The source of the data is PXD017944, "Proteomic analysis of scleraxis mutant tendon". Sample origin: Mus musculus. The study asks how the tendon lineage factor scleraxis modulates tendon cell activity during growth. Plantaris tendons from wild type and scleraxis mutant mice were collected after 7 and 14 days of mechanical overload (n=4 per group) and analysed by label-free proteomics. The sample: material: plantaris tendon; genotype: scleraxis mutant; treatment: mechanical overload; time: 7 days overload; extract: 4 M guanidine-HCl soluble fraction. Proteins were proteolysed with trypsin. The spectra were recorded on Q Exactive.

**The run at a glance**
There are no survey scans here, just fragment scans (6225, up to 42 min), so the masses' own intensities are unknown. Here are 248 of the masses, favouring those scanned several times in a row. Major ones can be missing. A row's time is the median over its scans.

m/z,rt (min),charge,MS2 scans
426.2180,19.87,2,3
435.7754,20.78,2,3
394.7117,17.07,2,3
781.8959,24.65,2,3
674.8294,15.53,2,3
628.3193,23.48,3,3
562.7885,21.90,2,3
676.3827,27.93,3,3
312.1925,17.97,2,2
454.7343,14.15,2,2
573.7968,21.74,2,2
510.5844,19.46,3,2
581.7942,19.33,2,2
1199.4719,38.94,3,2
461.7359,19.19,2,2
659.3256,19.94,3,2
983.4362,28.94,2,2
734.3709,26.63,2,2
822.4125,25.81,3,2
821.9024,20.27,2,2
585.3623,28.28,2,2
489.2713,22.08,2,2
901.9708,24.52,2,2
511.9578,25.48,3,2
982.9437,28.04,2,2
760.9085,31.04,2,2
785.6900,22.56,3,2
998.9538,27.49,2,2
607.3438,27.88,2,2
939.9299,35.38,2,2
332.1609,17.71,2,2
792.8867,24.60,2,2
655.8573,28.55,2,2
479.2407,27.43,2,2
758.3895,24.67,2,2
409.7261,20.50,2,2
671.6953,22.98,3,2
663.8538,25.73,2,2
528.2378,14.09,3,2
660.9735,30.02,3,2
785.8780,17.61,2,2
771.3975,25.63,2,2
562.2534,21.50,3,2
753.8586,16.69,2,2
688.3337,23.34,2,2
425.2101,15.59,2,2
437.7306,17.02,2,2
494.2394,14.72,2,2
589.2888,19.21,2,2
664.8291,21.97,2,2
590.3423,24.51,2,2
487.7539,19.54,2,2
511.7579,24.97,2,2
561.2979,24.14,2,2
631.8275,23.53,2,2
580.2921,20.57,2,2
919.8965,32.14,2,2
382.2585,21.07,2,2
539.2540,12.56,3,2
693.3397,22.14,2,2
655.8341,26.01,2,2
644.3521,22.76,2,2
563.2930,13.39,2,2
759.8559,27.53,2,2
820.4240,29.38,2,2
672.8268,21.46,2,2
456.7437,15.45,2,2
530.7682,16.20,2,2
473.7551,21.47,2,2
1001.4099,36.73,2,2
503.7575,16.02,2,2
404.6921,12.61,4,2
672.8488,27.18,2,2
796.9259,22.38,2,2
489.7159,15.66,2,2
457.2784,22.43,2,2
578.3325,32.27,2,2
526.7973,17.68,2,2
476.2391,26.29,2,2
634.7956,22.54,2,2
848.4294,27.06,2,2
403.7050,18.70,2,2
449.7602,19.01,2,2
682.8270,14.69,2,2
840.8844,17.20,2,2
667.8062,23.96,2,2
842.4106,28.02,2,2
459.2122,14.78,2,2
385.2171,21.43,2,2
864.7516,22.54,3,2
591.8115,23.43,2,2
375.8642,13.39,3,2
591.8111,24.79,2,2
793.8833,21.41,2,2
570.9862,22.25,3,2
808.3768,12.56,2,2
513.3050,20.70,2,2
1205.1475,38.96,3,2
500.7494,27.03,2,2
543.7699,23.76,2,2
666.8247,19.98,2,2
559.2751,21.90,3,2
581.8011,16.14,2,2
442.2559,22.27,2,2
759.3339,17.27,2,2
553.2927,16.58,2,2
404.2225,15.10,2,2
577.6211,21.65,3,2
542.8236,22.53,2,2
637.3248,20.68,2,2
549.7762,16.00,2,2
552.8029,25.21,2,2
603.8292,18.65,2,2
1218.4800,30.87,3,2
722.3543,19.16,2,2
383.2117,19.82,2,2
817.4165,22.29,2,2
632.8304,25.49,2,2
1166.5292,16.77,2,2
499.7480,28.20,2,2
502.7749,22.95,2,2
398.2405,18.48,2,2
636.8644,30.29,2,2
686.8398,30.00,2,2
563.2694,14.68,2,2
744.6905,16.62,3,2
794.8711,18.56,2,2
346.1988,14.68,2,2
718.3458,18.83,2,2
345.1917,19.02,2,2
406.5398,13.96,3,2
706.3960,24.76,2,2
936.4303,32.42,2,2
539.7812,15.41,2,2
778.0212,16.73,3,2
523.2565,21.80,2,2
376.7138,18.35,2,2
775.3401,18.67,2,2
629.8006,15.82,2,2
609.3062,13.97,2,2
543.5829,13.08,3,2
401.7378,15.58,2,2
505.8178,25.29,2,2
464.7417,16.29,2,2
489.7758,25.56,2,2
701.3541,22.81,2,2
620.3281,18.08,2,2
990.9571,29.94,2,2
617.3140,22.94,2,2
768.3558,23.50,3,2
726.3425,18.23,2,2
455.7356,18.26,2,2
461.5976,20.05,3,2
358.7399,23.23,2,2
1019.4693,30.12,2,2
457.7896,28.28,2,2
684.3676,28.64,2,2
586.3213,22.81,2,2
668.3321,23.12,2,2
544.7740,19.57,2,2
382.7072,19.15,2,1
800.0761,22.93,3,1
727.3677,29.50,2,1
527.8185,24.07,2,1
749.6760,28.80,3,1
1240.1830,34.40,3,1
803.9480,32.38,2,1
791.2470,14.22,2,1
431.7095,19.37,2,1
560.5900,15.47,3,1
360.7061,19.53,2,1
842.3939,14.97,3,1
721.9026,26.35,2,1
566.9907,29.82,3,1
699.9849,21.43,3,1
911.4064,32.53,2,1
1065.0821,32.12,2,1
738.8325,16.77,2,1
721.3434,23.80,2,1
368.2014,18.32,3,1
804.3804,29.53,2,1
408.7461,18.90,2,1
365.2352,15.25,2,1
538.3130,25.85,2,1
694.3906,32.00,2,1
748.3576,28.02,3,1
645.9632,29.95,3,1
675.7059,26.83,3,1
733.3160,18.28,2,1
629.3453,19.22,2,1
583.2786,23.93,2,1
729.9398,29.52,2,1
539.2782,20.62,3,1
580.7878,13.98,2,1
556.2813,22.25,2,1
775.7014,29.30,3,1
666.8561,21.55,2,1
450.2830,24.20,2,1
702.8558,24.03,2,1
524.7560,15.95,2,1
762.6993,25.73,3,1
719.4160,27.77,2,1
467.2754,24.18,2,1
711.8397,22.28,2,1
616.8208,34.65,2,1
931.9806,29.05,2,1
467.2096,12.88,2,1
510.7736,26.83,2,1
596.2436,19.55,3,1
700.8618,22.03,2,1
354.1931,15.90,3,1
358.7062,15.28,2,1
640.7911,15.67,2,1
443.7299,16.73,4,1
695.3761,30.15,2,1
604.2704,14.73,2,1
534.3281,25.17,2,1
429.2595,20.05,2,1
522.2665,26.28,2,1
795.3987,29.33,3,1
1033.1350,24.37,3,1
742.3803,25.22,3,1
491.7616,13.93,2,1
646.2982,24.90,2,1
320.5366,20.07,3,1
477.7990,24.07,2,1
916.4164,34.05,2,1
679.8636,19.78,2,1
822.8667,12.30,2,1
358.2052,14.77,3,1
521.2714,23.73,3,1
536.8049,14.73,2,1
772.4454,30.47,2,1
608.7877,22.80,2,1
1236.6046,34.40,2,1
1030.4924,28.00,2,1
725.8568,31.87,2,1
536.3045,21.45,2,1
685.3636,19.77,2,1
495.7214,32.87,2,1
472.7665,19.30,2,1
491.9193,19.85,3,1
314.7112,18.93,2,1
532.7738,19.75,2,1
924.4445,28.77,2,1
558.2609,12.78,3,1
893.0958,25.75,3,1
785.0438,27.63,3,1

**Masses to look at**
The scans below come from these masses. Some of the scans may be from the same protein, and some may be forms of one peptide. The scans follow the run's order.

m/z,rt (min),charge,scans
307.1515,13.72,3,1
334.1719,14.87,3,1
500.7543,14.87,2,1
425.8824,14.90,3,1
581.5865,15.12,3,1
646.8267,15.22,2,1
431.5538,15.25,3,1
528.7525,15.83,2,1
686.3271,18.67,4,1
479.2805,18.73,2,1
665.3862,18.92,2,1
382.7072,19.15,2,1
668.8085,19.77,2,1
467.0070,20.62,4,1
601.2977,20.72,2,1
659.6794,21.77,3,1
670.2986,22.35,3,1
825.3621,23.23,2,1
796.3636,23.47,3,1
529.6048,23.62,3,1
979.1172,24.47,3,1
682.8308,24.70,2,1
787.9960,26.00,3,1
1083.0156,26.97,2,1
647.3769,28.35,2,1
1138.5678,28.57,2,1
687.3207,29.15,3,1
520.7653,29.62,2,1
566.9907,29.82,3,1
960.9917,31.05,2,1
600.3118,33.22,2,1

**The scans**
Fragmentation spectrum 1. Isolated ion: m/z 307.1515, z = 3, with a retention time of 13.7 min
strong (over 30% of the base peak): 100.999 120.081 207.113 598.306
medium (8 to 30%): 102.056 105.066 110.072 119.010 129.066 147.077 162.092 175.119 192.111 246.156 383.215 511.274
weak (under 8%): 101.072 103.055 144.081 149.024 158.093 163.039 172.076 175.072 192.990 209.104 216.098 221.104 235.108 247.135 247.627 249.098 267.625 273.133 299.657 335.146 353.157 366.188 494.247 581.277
Candidate sequences:
* SSFSQHAR | high
Matched peaks:
immonium F	120.08
internal-SF-CO	207.11
y5	598.31
immonium H	110.07
y1	175.12
y3	383.22
y2	246.16
a2	147.08
y4	511.27
y3^2+	192.11
internal-HA	209.10
y4-NH3	494.25
y4-NH3^2+	247.63
y3-NH3	366.19
b2	175.07
y5-NH3	581.28
immonium Q	101.07
internal-SQH	353.16
internal-SF	235.11
y1-NH3	158.09
internal-SQH-H2O	335.15
internal-SQ	216.10
y5^2+	299.66

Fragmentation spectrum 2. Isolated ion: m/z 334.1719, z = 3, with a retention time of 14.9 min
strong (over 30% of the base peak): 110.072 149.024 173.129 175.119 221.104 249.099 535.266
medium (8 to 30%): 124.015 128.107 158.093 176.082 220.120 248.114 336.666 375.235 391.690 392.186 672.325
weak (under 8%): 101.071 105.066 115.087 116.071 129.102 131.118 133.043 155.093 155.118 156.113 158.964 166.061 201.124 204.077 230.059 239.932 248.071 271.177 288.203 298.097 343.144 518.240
Candidate sequences:
* SIQHC(cam)SIR | high
Matched peaks:
a2	173.13
immonium H	110.07
y4	535.27
y1	175.12
y3	375.24
y6-H2O^2+	391.69
y5^2+	336.67
y5	672.33
y6-NH3^2+	392.19
y1-NH3	158.09
internal-C(cam)S	248.07
y4-NH3	518.24
y2	288.20
y2-NH3	271.18
b2	201.12
immonium C(cam)	133.04
internal-HC(cam)	298.10
immonium Q	101.07
internal-C(cam)S-H2O	230.06

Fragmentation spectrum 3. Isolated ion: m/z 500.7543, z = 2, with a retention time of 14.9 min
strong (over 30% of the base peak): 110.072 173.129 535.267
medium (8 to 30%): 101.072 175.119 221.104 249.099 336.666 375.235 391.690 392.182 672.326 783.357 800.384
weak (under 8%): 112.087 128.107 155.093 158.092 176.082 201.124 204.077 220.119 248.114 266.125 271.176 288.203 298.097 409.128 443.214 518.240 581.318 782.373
Same neutral mass as scan 2, in a different charge state and at about the same time. Recurring here: that scan's b2, y1, y2, y3, y4, y5 and y5^2+.
Candidate sequences:
* SIQHC(cam)SIR | high
Matched peaks:
a2	173.13
y4	535.27
immonium H	110.07
y5	672.33
immonium Q	101.07
y1	175.12
y6	800.38
y3	375.24
y6-H2O^2+	391.69
y5^2+	336.67
y6-NH3	783.36
y6-NH3^2+	392.18
b2	201.12
internal-HC(cam)	298.10
y2	288.20
internal-QH	266.13
y1-NH3	158.09
y6-H2O	782.37
y2-NH3	271.18
y4-NH3	518.24
immonium R-NH3	112.09

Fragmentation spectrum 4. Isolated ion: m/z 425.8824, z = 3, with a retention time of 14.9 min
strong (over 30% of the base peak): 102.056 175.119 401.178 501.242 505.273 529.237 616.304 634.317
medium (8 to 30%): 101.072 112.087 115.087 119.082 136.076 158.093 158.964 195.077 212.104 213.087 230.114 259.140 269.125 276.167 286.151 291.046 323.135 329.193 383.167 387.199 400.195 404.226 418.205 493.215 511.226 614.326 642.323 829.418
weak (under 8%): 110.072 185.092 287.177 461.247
Candidate sequences:
* ERDQLETQTR | high
Matched peaks:
b4	529.24
y4	505.27
b3	401.18
y1	175.12
a1	102.06
y5-H2O	616.30
a4	501.24
y5	634.32
y2	276.17
y3	404.23
a5	614.33
b3-H2O	383.17
b4-H2O	511.23
internal-RDQ	400.20
y1-NH3	158.09
b5	642.32
y3-NH3	387.20
internal-TQ	230.11
y2-NH3	259.14
immonium Q	101.07
b2-NH3	269.13
internal-TQ-H2O	212.10
immonium R-NH3	112.09
b2	286.15

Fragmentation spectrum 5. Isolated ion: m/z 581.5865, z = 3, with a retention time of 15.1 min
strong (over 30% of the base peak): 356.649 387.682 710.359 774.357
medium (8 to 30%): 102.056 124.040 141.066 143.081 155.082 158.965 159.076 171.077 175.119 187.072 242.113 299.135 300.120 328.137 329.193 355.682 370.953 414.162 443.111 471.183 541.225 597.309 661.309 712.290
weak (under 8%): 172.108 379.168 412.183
Candidate sequences: not identified

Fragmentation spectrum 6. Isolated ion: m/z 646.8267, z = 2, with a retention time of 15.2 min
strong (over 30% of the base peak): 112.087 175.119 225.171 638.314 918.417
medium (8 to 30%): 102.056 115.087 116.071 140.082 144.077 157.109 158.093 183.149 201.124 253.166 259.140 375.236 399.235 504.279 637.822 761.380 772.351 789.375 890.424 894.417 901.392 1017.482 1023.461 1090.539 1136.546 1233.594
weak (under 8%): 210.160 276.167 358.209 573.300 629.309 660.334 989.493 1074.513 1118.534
Candidate sequences:
* RLESSSEEVTR | high
Matched peaks:
p-NH3^2+	638.31
y1	175.12
b8	918.42
immonium R-NH3	112.09
y2-NH3	259.14
b7	789.38
y3	375.24
immonium E	102.06
y1-H2O	157.11
y10	1136.55
y8	894.42
p-H2O^2+	637.82
y9	1023.46
y1-NH3	158.09
b8-NH3	901.39
b3	399.24
y4	504.28
a8	890.42
internal-VT	201.12
b9	1017.48
a7	761.38
b7-NH3	772.35
b2-NH3	253.17
a10	1090.54
a9	989.49
b6	660.33
y2	276.17
b10	1118.53
b5	573.30
y3-NH3	358.21

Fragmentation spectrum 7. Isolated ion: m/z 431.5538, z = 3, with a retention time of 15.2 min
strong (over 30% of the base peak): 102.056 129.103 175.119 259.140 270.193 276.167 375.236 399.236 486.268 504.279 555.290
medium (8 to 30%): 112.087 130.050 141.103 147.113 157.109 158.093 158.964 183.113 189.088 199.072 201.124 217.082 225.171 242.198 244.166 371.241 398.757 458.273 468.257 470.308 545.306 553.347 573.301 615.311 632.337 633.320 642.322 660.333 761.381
Same neutral mass as scan 6, in a different charge state and at about the same time. Shared peaks include that scan's b3, b5, b6, y1, y2, y3 and y4.
Candidate sequences:
* RLESSSEEVTR | high
Matched peaks:
immonium E	102.06
y4	504.28
y3	375.24
y1	175.12
y2	276.17
b4	486.27
b3	399.24
b5-H2O	555.29
y2-NH3	259.14
b2	270.19
internal-VT	201.12
a5	545.31
y5	633.32
y1-NH3	158.09
b6-H2O	642.32
immonium R-NH3	112.09
b5	573.30
y5-H2O	615.31
a6	632.34
a3	371.24
b4-H2O	468.26
a4	458.27
y1-H2O	157.11
b6	660.33
internal-VT-H2O	183.11
internal-ES-H2O	199.07
a2	242.20
internal-ES	217.08
internal-ES-CO	189.09

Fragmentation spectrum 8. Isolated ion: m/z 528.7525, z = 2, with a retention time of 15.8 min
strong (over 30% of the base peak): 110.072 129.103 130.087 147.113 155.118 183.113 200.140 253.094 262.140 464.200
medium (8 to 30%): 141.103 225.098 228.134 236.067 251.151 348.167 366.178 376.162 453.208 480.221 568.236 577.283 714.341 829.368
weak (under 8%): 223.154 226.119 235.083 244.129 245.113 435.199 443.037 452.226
Candidate sequences:
* NIDHLSDDK | high
Matched peaks:
a2	200.14
y2	262.14
immonium H	110.07
internal-DH	253.09
y1-H2O	129.10
y1	147.11
y1-NH3	130.09
y4	464.20
internal-IDH	366.18
y5	577.28
internal-HL	251.15
y7	829.37
internal-DHLS	453.21
internal-DH-CO	225.10
b4	480.22
b2	228.13
y6	714.34
internal-HL-CO	223.15
a4	452.23
y2-NH3	245.11
y2-H2O	244.13

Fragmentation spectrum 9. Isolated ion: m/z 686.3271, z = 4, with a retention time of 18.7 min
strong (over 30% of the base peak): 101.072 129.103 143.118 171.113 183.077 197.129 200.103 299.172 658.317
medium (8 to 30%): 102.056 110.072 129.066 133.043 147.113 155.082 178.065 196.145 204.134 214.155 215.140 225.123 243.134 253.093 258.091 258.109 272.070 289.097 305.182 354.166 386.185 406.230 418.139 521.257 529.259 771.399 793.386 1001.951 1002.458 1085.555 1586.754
Candidate sequences:
* VAQLEAQC(cam)QEPC(cam)KDSVQIHDTTGK | high
Matched peaks:
immonium Q	101.07
b2	171.11
a2	143.12
b3	299.17
y6	658.32
y1-H2O	129.10
y5	521.26
y14^2+	793.39
immonium E	102.06
y17^2+ isotope	1002.46
y7	771.40
y4	406.23
immonium H	110.07
y1	147.11
internal-C(cam)QE	418.14
y2	204.13
immonium C(cam)	133.04
y17^2+	1001.95
internal-PC(cam)K	386.19
y3	305.18
y10	1085.56
y14^3+	529.26

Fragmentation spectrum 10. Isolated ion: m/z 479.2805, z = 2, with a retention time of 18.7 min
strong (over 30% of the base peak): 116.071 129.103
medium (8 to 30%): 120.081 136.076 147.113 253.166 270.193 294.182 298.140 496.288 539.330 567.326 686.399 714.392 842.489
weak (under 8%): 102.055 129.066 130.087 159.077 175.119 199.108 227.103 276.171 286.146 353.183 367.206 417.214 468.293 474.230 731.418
Candidate sequences:
* IRPEAFKP | high
Matched peaks:
y1	116.07
b2-NH3	253.17
a6	686.40
immonium F	120.08
b4	496.29
internal-PEA	298.14
b7	842.49
b5	567.33
b2	270.19
b6	714.39
a5	539.33
internal-PE	227.10
internal-PE-CO	199.11
immonium E	102.06
a4	468.29
internal-FK	276.17

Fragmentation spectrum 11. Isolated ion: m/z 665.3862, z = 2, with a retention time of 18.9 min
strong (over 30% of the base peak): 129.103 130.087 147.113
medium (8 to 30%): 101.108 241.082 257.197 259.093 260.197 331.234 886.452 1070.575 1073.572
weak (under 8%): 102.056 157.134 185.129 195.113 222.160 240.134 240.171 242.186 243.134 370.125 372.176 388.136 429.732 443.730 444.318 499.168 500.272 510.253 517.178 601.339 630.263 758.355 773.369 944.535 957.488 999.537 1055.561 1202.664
Candidate sequences:
* KKEEEELIALK | high
Matched peaks:
y1-H2O	129.10
y1	147.11
y1-NH3	130.09
y3	331.23
y2	260.20
b7	886.45
internal-EE	259.09
b9	1070.58
y9	1073.57
b2	257.20
internal-EE-H2O	241.08
a1	101.11
internal-IA-CO	157.13
immonium E	102.06
y4	444.32
internal-EEE	388.14
b8	999.54
internal-EEE-H2O	370.13
b6	773.37
internal-IA	185.13
internal-EEL	372.18
y8	944.54
y10^2+	601.34
y2-H2O	242.19
internal-EL	243.13
internal-EEEE	517.18
b2-NH3	240.17
b7^2+	443.73
y9-H2O	1055.56
b8^2+	500.27

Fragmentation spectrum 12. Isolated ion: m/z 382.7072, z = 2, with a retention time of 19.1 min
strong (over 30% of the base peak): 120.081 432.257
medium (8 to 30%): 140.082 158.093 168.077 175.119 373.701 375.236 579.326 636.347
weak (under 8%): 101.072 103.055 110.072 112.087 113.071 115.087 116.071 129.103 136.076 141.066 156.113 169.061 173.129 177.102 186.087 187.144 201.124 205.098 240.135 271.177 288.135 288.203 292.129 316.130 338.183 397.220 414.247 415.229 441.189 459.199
Candidate sequences:
* QGFGSIR | high
Matched peaks:
immonium F	120.08
y4	432.26
y1	175.12
b2-H2O	168.08
y5	579.33
y3	375.24
a2	158.09
p-H2O^2+	373.70
y6	636.35
internal-GF-CO	177.10
b2-NH3	169.06
y2	288.20
y2-NH3	271.18
internal-SI-CO	173.13
y4-H2O	414.25
a1	101.07
y4-NH3	415.23
internal-GF	205.10
b3-NH3	316.13
immonium R-NH3	112.09
b2	186.09
internal-FGS	292.13
b5-H2O	459.20
internal-SI	201.12

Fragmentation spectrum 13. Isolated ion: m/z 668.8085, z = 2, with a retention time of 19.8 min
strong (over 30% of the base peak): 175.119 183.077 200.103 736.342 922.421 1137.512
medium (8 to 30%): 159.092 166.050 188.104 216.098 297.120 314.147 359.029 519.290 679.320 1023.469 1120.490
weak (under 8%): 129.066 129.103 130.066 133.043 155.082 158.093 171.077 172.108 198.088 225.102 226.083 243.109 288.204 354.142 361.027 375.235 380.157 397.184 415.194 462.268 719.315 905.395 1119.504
Candidate sequences:
* AQNTWGC(cam)GSSLR | high
Matched peaks:
y7	736.34
b2	200.10
b2-NH3	183.08
y8	922.42
y10	1137.51
y1	175.12
immonium W	159.09
y9	1023.47
y6	679.32
internal-NT	216.10
y5	519.29
y10-NH3	1120.49
internal-NT-CO	188.10
b3	314.15
b3-NH3	297.12
internal-NT-H2O	198.09
y1-NH3	158.09
y3	375.24
y4	462.27
y2	288.20
a2	172.11
y10-H2O	1119.50
b4-H2O	397.18
y7-NH3	719.32
internal-QN	243.11
immonium C(cam)	133.04
b4	415.19
y8-NH3	905.40

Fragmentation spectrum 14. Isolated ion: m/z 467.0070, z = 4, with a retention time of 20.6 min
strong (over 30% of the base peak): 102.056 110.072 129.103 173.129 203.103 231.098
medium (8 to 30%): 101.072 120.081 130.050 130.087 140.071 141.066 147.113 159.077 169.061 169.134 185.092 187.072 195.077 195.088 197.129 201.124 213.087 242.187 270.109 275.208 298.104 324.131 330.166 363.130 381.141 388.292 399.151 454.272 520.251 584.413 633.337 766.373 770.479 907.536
Candidate sequences:
* EGETVTEVIHGEPVIKK | fairly high
Matched peaks:
y1-H2O	129.10
a1	102.06
internal-TV-CO	173.13
immonium H	110.07
internal-ET	231.10
internal-ET-CO	203.10
y8^2+	454.27
b2-H2O	169.06
y1	147.11
y2	275.21
y1-NH3	130.09
internal-ET-H2O	213.09
internal-HGE	324.13
y7	770.48
internal-TV	201.12
b2	187.07
internal-ETV	330.17
internal-IK	242.19
b4-H2O	399.15
y5	584.41
y8	907.54
b3-H2O	298.10
a2	159.08
y3	388.29
internal-PV	197.13
internal-PV-CO	169.13
internal-HG	195.09

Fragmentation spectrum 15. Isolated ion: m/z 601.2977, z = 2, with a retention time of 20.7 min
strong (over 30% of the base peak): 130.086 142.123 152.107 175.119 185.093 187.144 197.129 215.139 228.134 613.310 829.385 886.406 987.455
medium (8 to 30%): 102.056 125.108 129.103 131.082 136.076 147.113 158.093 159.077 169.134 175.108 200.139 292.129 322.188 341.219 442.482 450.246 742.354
Candidate sequences:
* LTTGSEYQFR | high
Matched peaks:
y7	886.41
y1	175.12
a2	187.14
y4	613.31
y8	987.46
b2-H2O	197.13
b2	215.14
y6	829.39
immonium Y	136.08
internal-TG-CO	131.08
y3	450.25
y2	322.19
internal-TG	159.08
y5	742.35
y1-NH3	158.09
immonium E	102.06
internal-YQ	292.13

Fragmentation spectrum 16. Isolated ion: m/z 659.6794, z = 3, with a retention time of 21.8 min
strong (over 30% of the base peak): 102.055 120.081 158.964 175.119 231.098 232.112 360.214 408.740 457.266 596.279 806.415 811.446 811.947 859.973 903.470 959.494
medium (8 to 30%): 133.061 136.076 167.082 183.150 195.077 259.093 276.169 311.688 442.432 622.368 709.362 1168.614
Candidate sequences:
* EEPPSLRPAPPPISGGGYR | fairly high
Matched peaks:
y16^2+ isotope	811.95
y16^2+	811.45
y8	806.42
y6	596.28
y17^2+	859.97
a2	231.10
y1	175.12
y9	903.47
a1	102.06
b9-H2O	959.49
immonium Y	136.08
internal-PSLRPA	622.37
b2	259.09
y7	709.36
y12	1168.61

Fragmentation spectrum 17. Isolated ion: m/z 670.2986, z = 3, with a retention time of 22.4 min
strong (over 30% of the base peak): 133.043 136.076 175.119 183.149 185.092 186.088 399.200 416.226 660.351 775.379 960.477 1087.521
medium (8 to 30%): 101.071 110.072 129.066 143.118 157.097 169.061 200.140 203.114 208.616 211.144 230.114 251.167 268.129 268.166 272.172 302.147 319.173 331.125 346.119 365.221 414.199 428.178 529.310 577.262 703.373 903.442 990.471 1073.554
Candidate sequences:
* GQC(cam)PSTQYPSQDMLPGSR | high
Matched peaks:
y4	416.23
immonium Y	136.08
y6	660.35
b2	186.09
internal-LP-CO	183.15
immonium C(cam)	133.04
y10	1087.52
y4-NH3	399.20
y7	775.38
y1	175.12
internal-PS	185.09
b3	346.12
immonium Q	101.07
y8	903.44
b2-NH3	169.06
y5	529.31
y9	990.47
internal-PS-CO	157.10
internal-PSQD	428.18
internal-LPG	268.17
y3	319.17
internal-LP	211.14
internal-TQ	230.11
internal-PSTQY	577.26
y4^2+	208.62
internal-PSTQ	414.20
internal-SQD	331.13
y3-NH3	302.15

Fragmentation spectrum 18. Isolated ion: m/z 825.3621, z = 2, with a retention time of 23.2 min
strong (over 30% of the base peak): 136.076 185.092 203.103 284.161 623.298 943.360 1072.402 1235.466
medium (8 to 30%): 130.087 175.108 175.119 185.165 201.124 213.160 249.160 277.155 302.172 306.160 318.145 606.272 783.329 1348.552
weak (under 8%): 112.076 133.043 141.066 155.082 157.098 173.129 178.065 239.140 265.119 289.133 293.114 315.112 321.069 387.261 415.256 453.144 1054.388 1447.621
Candidate sequences:
* TTVLYEC(cam)C(cam)PGYMR | high
Matched peaks:
b3-H2O	284.16
b2-H2O	185.09
y9	1235.47
y8	1072.40
y5	623.30
y7	943.36
b2	203.10
immonium Y	136.08
y10	1348.55
b3	302.17
y1	175.12
a2	175.11
y5-NH3	606.27
y6	783.33
internal-LY-CO	249.16
internal-VL-CO	185.17
y2	306.16
internal-PGY	318.15
internal-VL	213.16
internal-LY	277.16
internal-TV	201.12
internal-YE	293.11
immonium C(cam)	133.04
internal-YE-CO	265.12
y11	1447.62
internal-TV-CO	173.13
b4	415.26
internal-YEC(cam)	453.14
y8-H2O	1054.39
internal-PG	155.08
internal-C(cam)C(cam)	321.07
internal-C(cam)PG	315.11
y2-NH3	289.13
a4	387.26

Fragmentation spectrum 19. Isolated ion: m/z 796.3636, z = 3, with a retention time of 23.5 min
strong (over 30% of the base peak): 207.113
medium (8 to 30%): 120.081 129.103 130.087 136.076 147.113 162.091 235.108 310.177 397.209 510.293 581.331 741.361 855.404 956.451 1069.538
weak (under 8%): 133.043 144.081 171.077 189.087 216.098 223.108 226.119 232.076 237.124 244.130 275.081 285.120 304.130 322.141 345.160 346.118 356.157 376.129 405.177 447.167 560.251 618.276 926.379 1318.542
Candidate sequences:
* SFSTYDKDTDSAITNC(cam)ALSYK | high
Matched peaks:
a2	207.11
immonium F	120.08
y8	956.45
y3	397.21
b2	235.11
y1-H2O	129.10
y1	147.11
immonium Y	136.08
y2	310.18
y7	855.40
y4	510.29
y5	581.33
y6	741.36
y1-NH3	130.09
y9	1069.54
internal-NC(cam)A	346.12
internal-NC(cam)	275.08
internal-ST	189.09
internal-DK	244.13
internal-TNC(cam)	376.13
b4-H2O	405.18
internal-TN	216.10
b3-H2O	304.13
immonium C(cam)	133.04
internal-TNC(cam)A	447.17
b12	1318.54
internal-C(cam)A	232.08
internal-C(cam)AL	345.16
b3	322.14
internal-ST-H2O	171.08

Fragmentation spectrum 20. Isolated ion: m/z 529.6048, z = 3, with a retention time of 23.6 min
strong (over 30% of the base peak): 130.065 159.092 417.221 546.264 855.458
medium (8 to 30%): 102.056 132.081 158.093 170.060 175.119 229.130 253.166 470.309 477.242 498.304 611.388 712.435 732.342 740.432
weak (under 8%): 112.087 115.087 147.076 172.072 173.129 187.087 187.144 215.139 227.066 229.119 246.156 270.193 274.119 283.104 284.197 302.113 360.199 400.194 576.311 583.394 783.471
Candidate sequences:
* LRVELEDWEGNAR | high
Matched peaks:
immonium W	159.09
y4	417.22
b7	855.46
y5	546.26
b4	498.30
immonium E	102.06
y1	175.12
b2-NH3	253.17
b6	740.43
y1-NH3	158.09
b5	611.39
y6	732.34
a4	470.31
a6	712.44
y2-NH3	229.13
b2	270.19
internal-GN	172.07
y2	246.16
a5	583.39
internal-DW-CO	274.12
internal-VE	229.12
y4-NH3	400.19
immonium R-NH3	112.09
y3	360.20
internal-DW	302.11

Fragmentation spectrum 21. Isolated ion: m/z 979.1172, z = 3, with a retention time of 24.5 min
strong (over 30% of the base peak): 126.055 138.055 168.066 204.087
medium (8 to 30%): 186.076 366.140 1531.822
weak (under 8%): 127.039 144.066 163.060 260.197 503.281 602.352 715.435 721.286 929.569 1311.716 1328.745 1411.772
Candidate sequences:
* GVNETLLVNELK with an N-glycan of about 1607 Da, composition not settled | fairly high
Matched peaks:
ox HexNAc fragment	138.06
ox HexNAc	204.09
ox HexNAc-2H2O	168.07
ox HexNAc-H2O	186.08
ox HexHexNAc	366.14
Y1	1531.82
ox HexNAc fragment	144.07
Y0	1328.75
y4	503.28
y6	715.44
y5	602.35
y8	929.57
y2	260.20

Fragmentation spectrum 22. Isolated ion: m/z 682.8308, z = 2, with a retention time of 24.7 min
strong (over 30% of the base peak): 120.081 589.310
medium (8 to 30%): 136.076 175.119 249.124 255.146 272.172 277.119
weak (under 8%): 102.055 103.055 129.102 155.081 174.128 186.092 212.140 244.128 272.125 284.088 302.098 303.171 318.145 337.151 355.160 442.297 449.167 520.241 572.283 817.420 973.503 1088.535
Candidate sequences:
* FEDGVLDPGYPR | high
Matched peaks:
y5	589.31
immonium F	120.08
a2	249.12
y2-NH3	255.15
y2	272.17
b2	277.12
y1	175.12
immonium Y	136.08
y5-NH3	572.28
internal-DGV	272.13
internal-PGY	318.15
immonium E	102.06
b4	449.17
y10	1088.54
y7	817.42
internal-PG	155.08
y9	973.50
internal-EDG-H2O	284.09
internal-EDG	302.10

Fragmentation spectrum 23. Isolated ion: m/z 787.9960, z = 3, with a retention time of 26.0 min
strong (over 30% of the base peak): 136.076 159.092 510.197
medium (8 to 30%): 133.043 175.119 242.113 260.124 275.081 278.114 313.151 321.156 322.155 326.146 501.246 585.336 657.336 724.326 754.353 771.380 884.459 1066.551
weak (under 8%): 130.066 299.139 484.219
Candidate sequences:
* GGYWYNC(cam)C(cam)TDSNLNGVYYR | fairly high
Matched peaks:
immonium Y	136.08
immonium W	159.09
y6	771.38
y5	657.34
y1	175.12
y3	501.25
immonium C(cam)	133.04
b3	278.11
y2-NH3	321.16
y7	884.46
internal-NC(cam)	275.08
y6-NH3	754.35
y3-NH3	484.22

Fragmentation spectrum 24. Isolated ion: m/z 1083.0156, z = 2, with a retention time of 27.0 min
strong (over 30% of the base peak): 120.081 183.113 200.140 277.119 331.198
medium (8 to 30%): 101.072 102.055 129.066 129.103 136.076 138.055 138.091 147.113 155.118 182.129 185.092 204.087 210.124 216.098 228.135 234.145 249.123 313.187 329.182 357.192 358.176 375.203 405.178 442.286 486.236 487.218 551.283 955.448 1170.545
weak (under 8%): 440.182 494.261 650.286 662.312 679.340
Candidate sequences:
* QVFEYSQISQFEQGYPSK | high
Matched peaks:
immonium F	120.08
y3	331.20
a2	200.14
internal-FE	277.12
y2	234.15
immonium Y	136.08
b2	228.14
internal-SQ	216.10
a1	101.07
b2-H2O	210.12
y1	147.11
b4-NH3	487.22
b4-H2O	486.24
b3	375.20
y10	1170.55
b3-NH3	358.18
y1-H2O	129.10
internal-QFE	405.18
b3-H2O	357.19
y8	955.45
y5	551.28
y3-H2O	313.19
internal-FE-CO	249.12
internal-PS	185.09
immonium E	102.06
internal-SQI	329.18
y6	679.34
y4	494.26
y6-NH3	662.31
b5-NH3	650.29
internal-FEY	440.18

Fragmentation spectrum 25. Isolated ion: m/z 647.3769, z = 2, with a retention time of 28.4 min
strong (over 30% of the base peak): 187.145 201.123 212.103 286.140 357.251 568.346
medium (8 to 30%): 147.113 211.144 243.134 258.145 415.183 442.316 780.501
Candidate sequences:
* DGLEVIVPNPIK | high
Matched peaks:
y5	568.35
y3	357.25
b3	286.14
internal-PN	212.10
b4	415.18
a3	258.15
y1	147.11
internal-LE	243.13
y7	780.50
internal-PI	211.14

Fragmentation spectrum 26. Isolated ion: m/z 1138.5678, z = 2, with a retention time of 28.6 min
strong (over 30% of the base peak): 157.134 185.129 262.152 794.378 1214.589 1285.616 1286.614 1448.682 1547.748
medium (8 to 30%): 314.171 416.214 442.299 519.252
Candidate sequences:
* ALESTGAVVYAGSLYFQGAESR | fairly high
Matched peaks:
y13	1448.68
y14	1547.75
a2	157.13
b2	185.13
y11	1214.59
y2	262.15
y12 isotope	1286.61
y12	1285.62
y7	794.38
y5	519.25
b3	314.17

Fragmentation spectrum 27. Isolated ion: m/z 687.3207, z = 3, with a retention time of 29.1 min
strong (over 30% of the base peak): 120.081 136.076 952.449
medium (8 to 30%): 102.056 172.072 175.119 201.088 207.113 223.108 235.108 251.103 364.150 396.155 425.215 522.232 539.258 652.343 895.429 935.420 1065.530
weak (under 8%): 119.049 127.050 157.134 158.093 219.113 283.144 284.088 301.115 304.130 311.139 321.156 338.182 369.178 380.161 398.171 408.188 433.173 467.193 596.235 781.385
Candidate sequences:
* YAEYSYFALGNELNSYR | high
Matched peaks:
immonium Y	136.08
immonium F	120.08
y8	952.45
y4	539.26
a2	207.11
y5	652.34
b2	235.11
y1	175.12
b3	364.15
y3	425.22
y9	1065.53
y8-NH3	935.42
y4-NH3	522.23
internal-AE	201.09
internal-YS-CO	223.11
y7	895.43
internal-GN	172.07
internal-YS	251.10
immonium E	102.06
y2	338.18
internal-GNE	301.12
y2-NH3	321.16
y1-NH3	158.09
internal-SYF-H2O	380.16
y6	781.39
y3-NH3	408.19
b5-H2O	596.24
internal-FA	219.11
internal-YF-CO	283.14
internal-YF	311.14
internal-SYF	398.17

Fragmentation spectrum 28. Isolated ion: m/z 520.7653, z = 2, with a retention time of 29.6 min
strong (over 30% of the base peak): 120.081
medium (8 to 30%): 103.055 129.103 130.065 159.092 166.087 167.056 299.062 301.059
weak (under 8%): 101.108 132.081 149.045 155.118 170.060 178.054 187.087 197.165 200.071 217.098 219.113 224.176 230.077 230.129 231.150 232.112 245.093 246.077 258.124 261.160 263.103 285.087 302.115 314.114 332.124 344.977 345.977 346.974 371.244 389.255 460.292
Candidate sequences:
* KLFAWDNF | low
Matched peaks:
immonium F	120.08
immonium W	159.09
y1	166.09
b3-H2O	371.24
b4	460.29
b3	389.26
internal-AW	258.12
internal-AW-CO	230.13
internal-LF	261.16
b2-H2O	224.18
internal-FA	219.11
internal-WD	302.12
y2-NH3	263.10
internal-DN	230.08
a1	101.11

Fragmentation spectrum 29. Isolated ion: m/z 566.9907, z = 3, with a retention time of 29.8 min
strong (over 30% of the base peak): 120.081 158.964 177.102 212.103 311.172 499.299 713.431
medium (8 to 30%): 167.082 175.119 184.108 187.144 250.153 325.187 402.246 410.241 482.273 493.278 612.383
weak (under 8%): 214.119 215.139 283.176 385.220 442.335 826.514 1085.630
Candidate sequences:
* GFPNVVTSAITLPNIR | fairly high
Matched peaks:
y4	499.30
internal-PN	212.10
immonium F	120.08
y6	713.43
a2	177.10
internal-PNV	311.17
y1	175.12
y5	612.38
y4-NH3	482.27
internal-IT-CO	187.14
internal-PNVV	410.24
internal-LPN	325.19
y3	402.25
y4^2+	250.15
internal-PN-CO	184.11
y7	826.51
internal-IT	215.14
y10	1085.63
internal-NV	214.12
y3-NH3	385.22

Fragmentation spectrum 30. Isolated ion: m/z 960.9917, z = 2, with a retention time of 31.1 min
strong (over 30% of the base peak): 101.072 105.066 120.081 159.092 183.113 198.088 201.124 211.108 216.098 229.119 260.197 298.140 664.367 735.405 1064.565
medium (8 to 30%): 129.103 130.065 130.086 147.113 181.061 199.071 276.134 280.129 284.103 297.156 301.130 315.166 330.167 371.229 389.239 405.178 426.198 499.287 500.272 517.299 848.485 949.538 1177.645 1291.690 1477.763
Candidate sequences:
* EVSQWNLDTLAFQELK | high
Matched peaks:
a2	201.12
internal-SQ	216.10
immonium W	159.09
b2	229.12
y5	664.37
y6	735.41
immonium Q	101.07
y9	1064.57
b2-H2O	211.11
y2	260.20
internal-SQ-H2O	198.09
immonium F	120.08
b3-H2O	298.14
y3-H2O	371.23
y1	147.11
y4	517.30
internal-FQE	405.18
y8	949.54
internal-FQ	276.13
internal-VSQ-H2O	297.16
y1-H2O	129.10
internal-LDT	330.17
y3	389.24
y11	1291.69
y4-NH3	500.27
b4-H2O	426.20
y10	1177.65
y1-NH3	130.09
y4-H2O	499.29
internal-VSQ	315.17
y12	1477.76
y7	848.49
internal-WN	301.13

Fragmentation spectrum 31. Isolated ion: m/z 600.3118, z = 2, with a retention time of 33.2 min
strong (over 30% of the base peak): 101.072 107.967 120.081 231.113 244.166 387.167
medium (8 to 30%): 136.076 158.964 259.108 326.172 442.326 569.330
Candidate sequences:
* (pyro)-QFQMIPLDPK | fairly high
Matched peaks:
y2	244.17
b3	387.17
immonium Q	101.07
a2	231.11
immonium F	120.08
b2	259.11
internal-PLD	326.17
y5	569.33

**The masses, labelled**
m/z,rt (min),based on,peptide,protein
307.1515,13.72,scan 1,SSFSQHAR,Lmna
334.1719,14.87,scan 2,SIQHC(cam)SIR,Fbn1
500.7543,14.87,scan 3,SIQHC(cam)SIR,Fbn1
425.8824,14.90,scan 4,ERDQLETQTR,Myoc
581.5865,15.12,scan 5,unknown,-
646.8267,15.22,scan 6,RLESSSEEVTR,Myoc
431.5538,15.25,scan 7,RLESSSEEVTR,Myoc
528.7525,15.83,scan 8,NIDHLSDDK,Tnnt3
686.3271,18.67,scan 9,VAQLEAQC(cam)QEPC(cam)KDSVQIHDTTGK,Fgg
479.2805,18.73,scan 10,IRPEAFKP,Angptl7
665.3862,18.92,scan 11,KKEEEELIALK,Tnnt3 (or a close relative)
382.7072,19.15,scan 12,QGFGSIR,Angptl7
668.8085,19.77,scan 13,AQNTWGC(cam)GSSLR,Lmna
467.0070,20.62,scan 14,EGETVTEVIHGEPVIKK,Postn
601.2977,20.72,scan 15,LTTGSEYQFR,Ttn
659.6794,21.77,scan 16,EEPPSLRPAPPPISGGGYR,Fgb
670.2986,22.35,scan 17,GQC(cam)PSTQYPSQDMLPGSR,Myoc
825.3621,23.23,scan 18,TTVLYEC(cam)C(cam)PGYMR,Postn
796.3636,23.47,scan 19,SFSTYDKDTDSAITNC(cam)ALSYK,Tnc
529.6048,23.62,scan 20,LRVELEDWEGNAR,Angptl7
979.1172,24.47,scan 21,"GVNETLLVNELK, glycosylated (about 1607 Da of glycan, composition uncertain)",Postn
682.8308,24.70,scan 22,FEDGVLDPGYPR,Vtn
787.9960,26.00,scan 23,GGYWYNC(cam)C(cam)TDSNLNGVYYR,Angptl7
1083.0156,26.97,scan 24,QVFEYSQISQFEQGYPSK,Myoc
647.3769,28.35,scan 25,DGLEVIVPNPIK,Ttn
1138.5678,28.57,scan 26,ALESTGAVVYAGSLYFQGAESR,Myoc
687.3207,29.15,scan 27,YAEYSYFALGNELNSYR,Angptl7
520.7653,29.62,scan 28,KLFAWDNF (uncertain),"Myoc, if the peptide is right"
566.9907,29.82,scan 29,GFPNVVTSAITLPNIR,Prg4
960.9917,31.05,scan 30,EVSQWNLDTLAFQELK,Myoc
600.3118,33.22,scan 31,(pyro)-QFQMIPLDPK,a variant or close relative of Thbs1

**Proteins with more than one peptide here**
- Scans 1 and 13: 2 peptides of Prelamin-A/C (Lmna, P48678). These scans cover residues 428-435 and 516-527 of its 665 residues.
- Scans 4, 6, 7, 17, 24, 26 and 30: 6 peptides of Myocilin (Myoc, O70624). These scans cover residues 113-122, 155-165, 169-202, 283-300 and 307-328 of its 490 residues. Scan 28 may belong here too.
- Scans 8 and 11: 2 peptides of Troponin T, fast skeletal muscle (Tnnt3, Q9QZ47). These scans cover residues 97-107 and 201-209 of its 272 residues. 1 of the peptides could also come from a close relative.
- Scans 10, 12, 20, 23 and 27: 5 peptides of Angiopoietin-related protein 7 (Angptl7, Q8R1Q3). These scans cover residues 184-190, 210-239, 282-300 and 330-337 of its 337 residues.
- Scans 14, 18 and 21: 3 peptides of Periostin (Postn, Q62009). These scans cover residues 75-87, 599-610 and 718-734 of its 838 residues.
- Scans 15 and 25: 2 peptides of Titin (Ttn, A2ASS6). These scans cover residues 15191-15202 and 27340-27349 of its 35213 residues.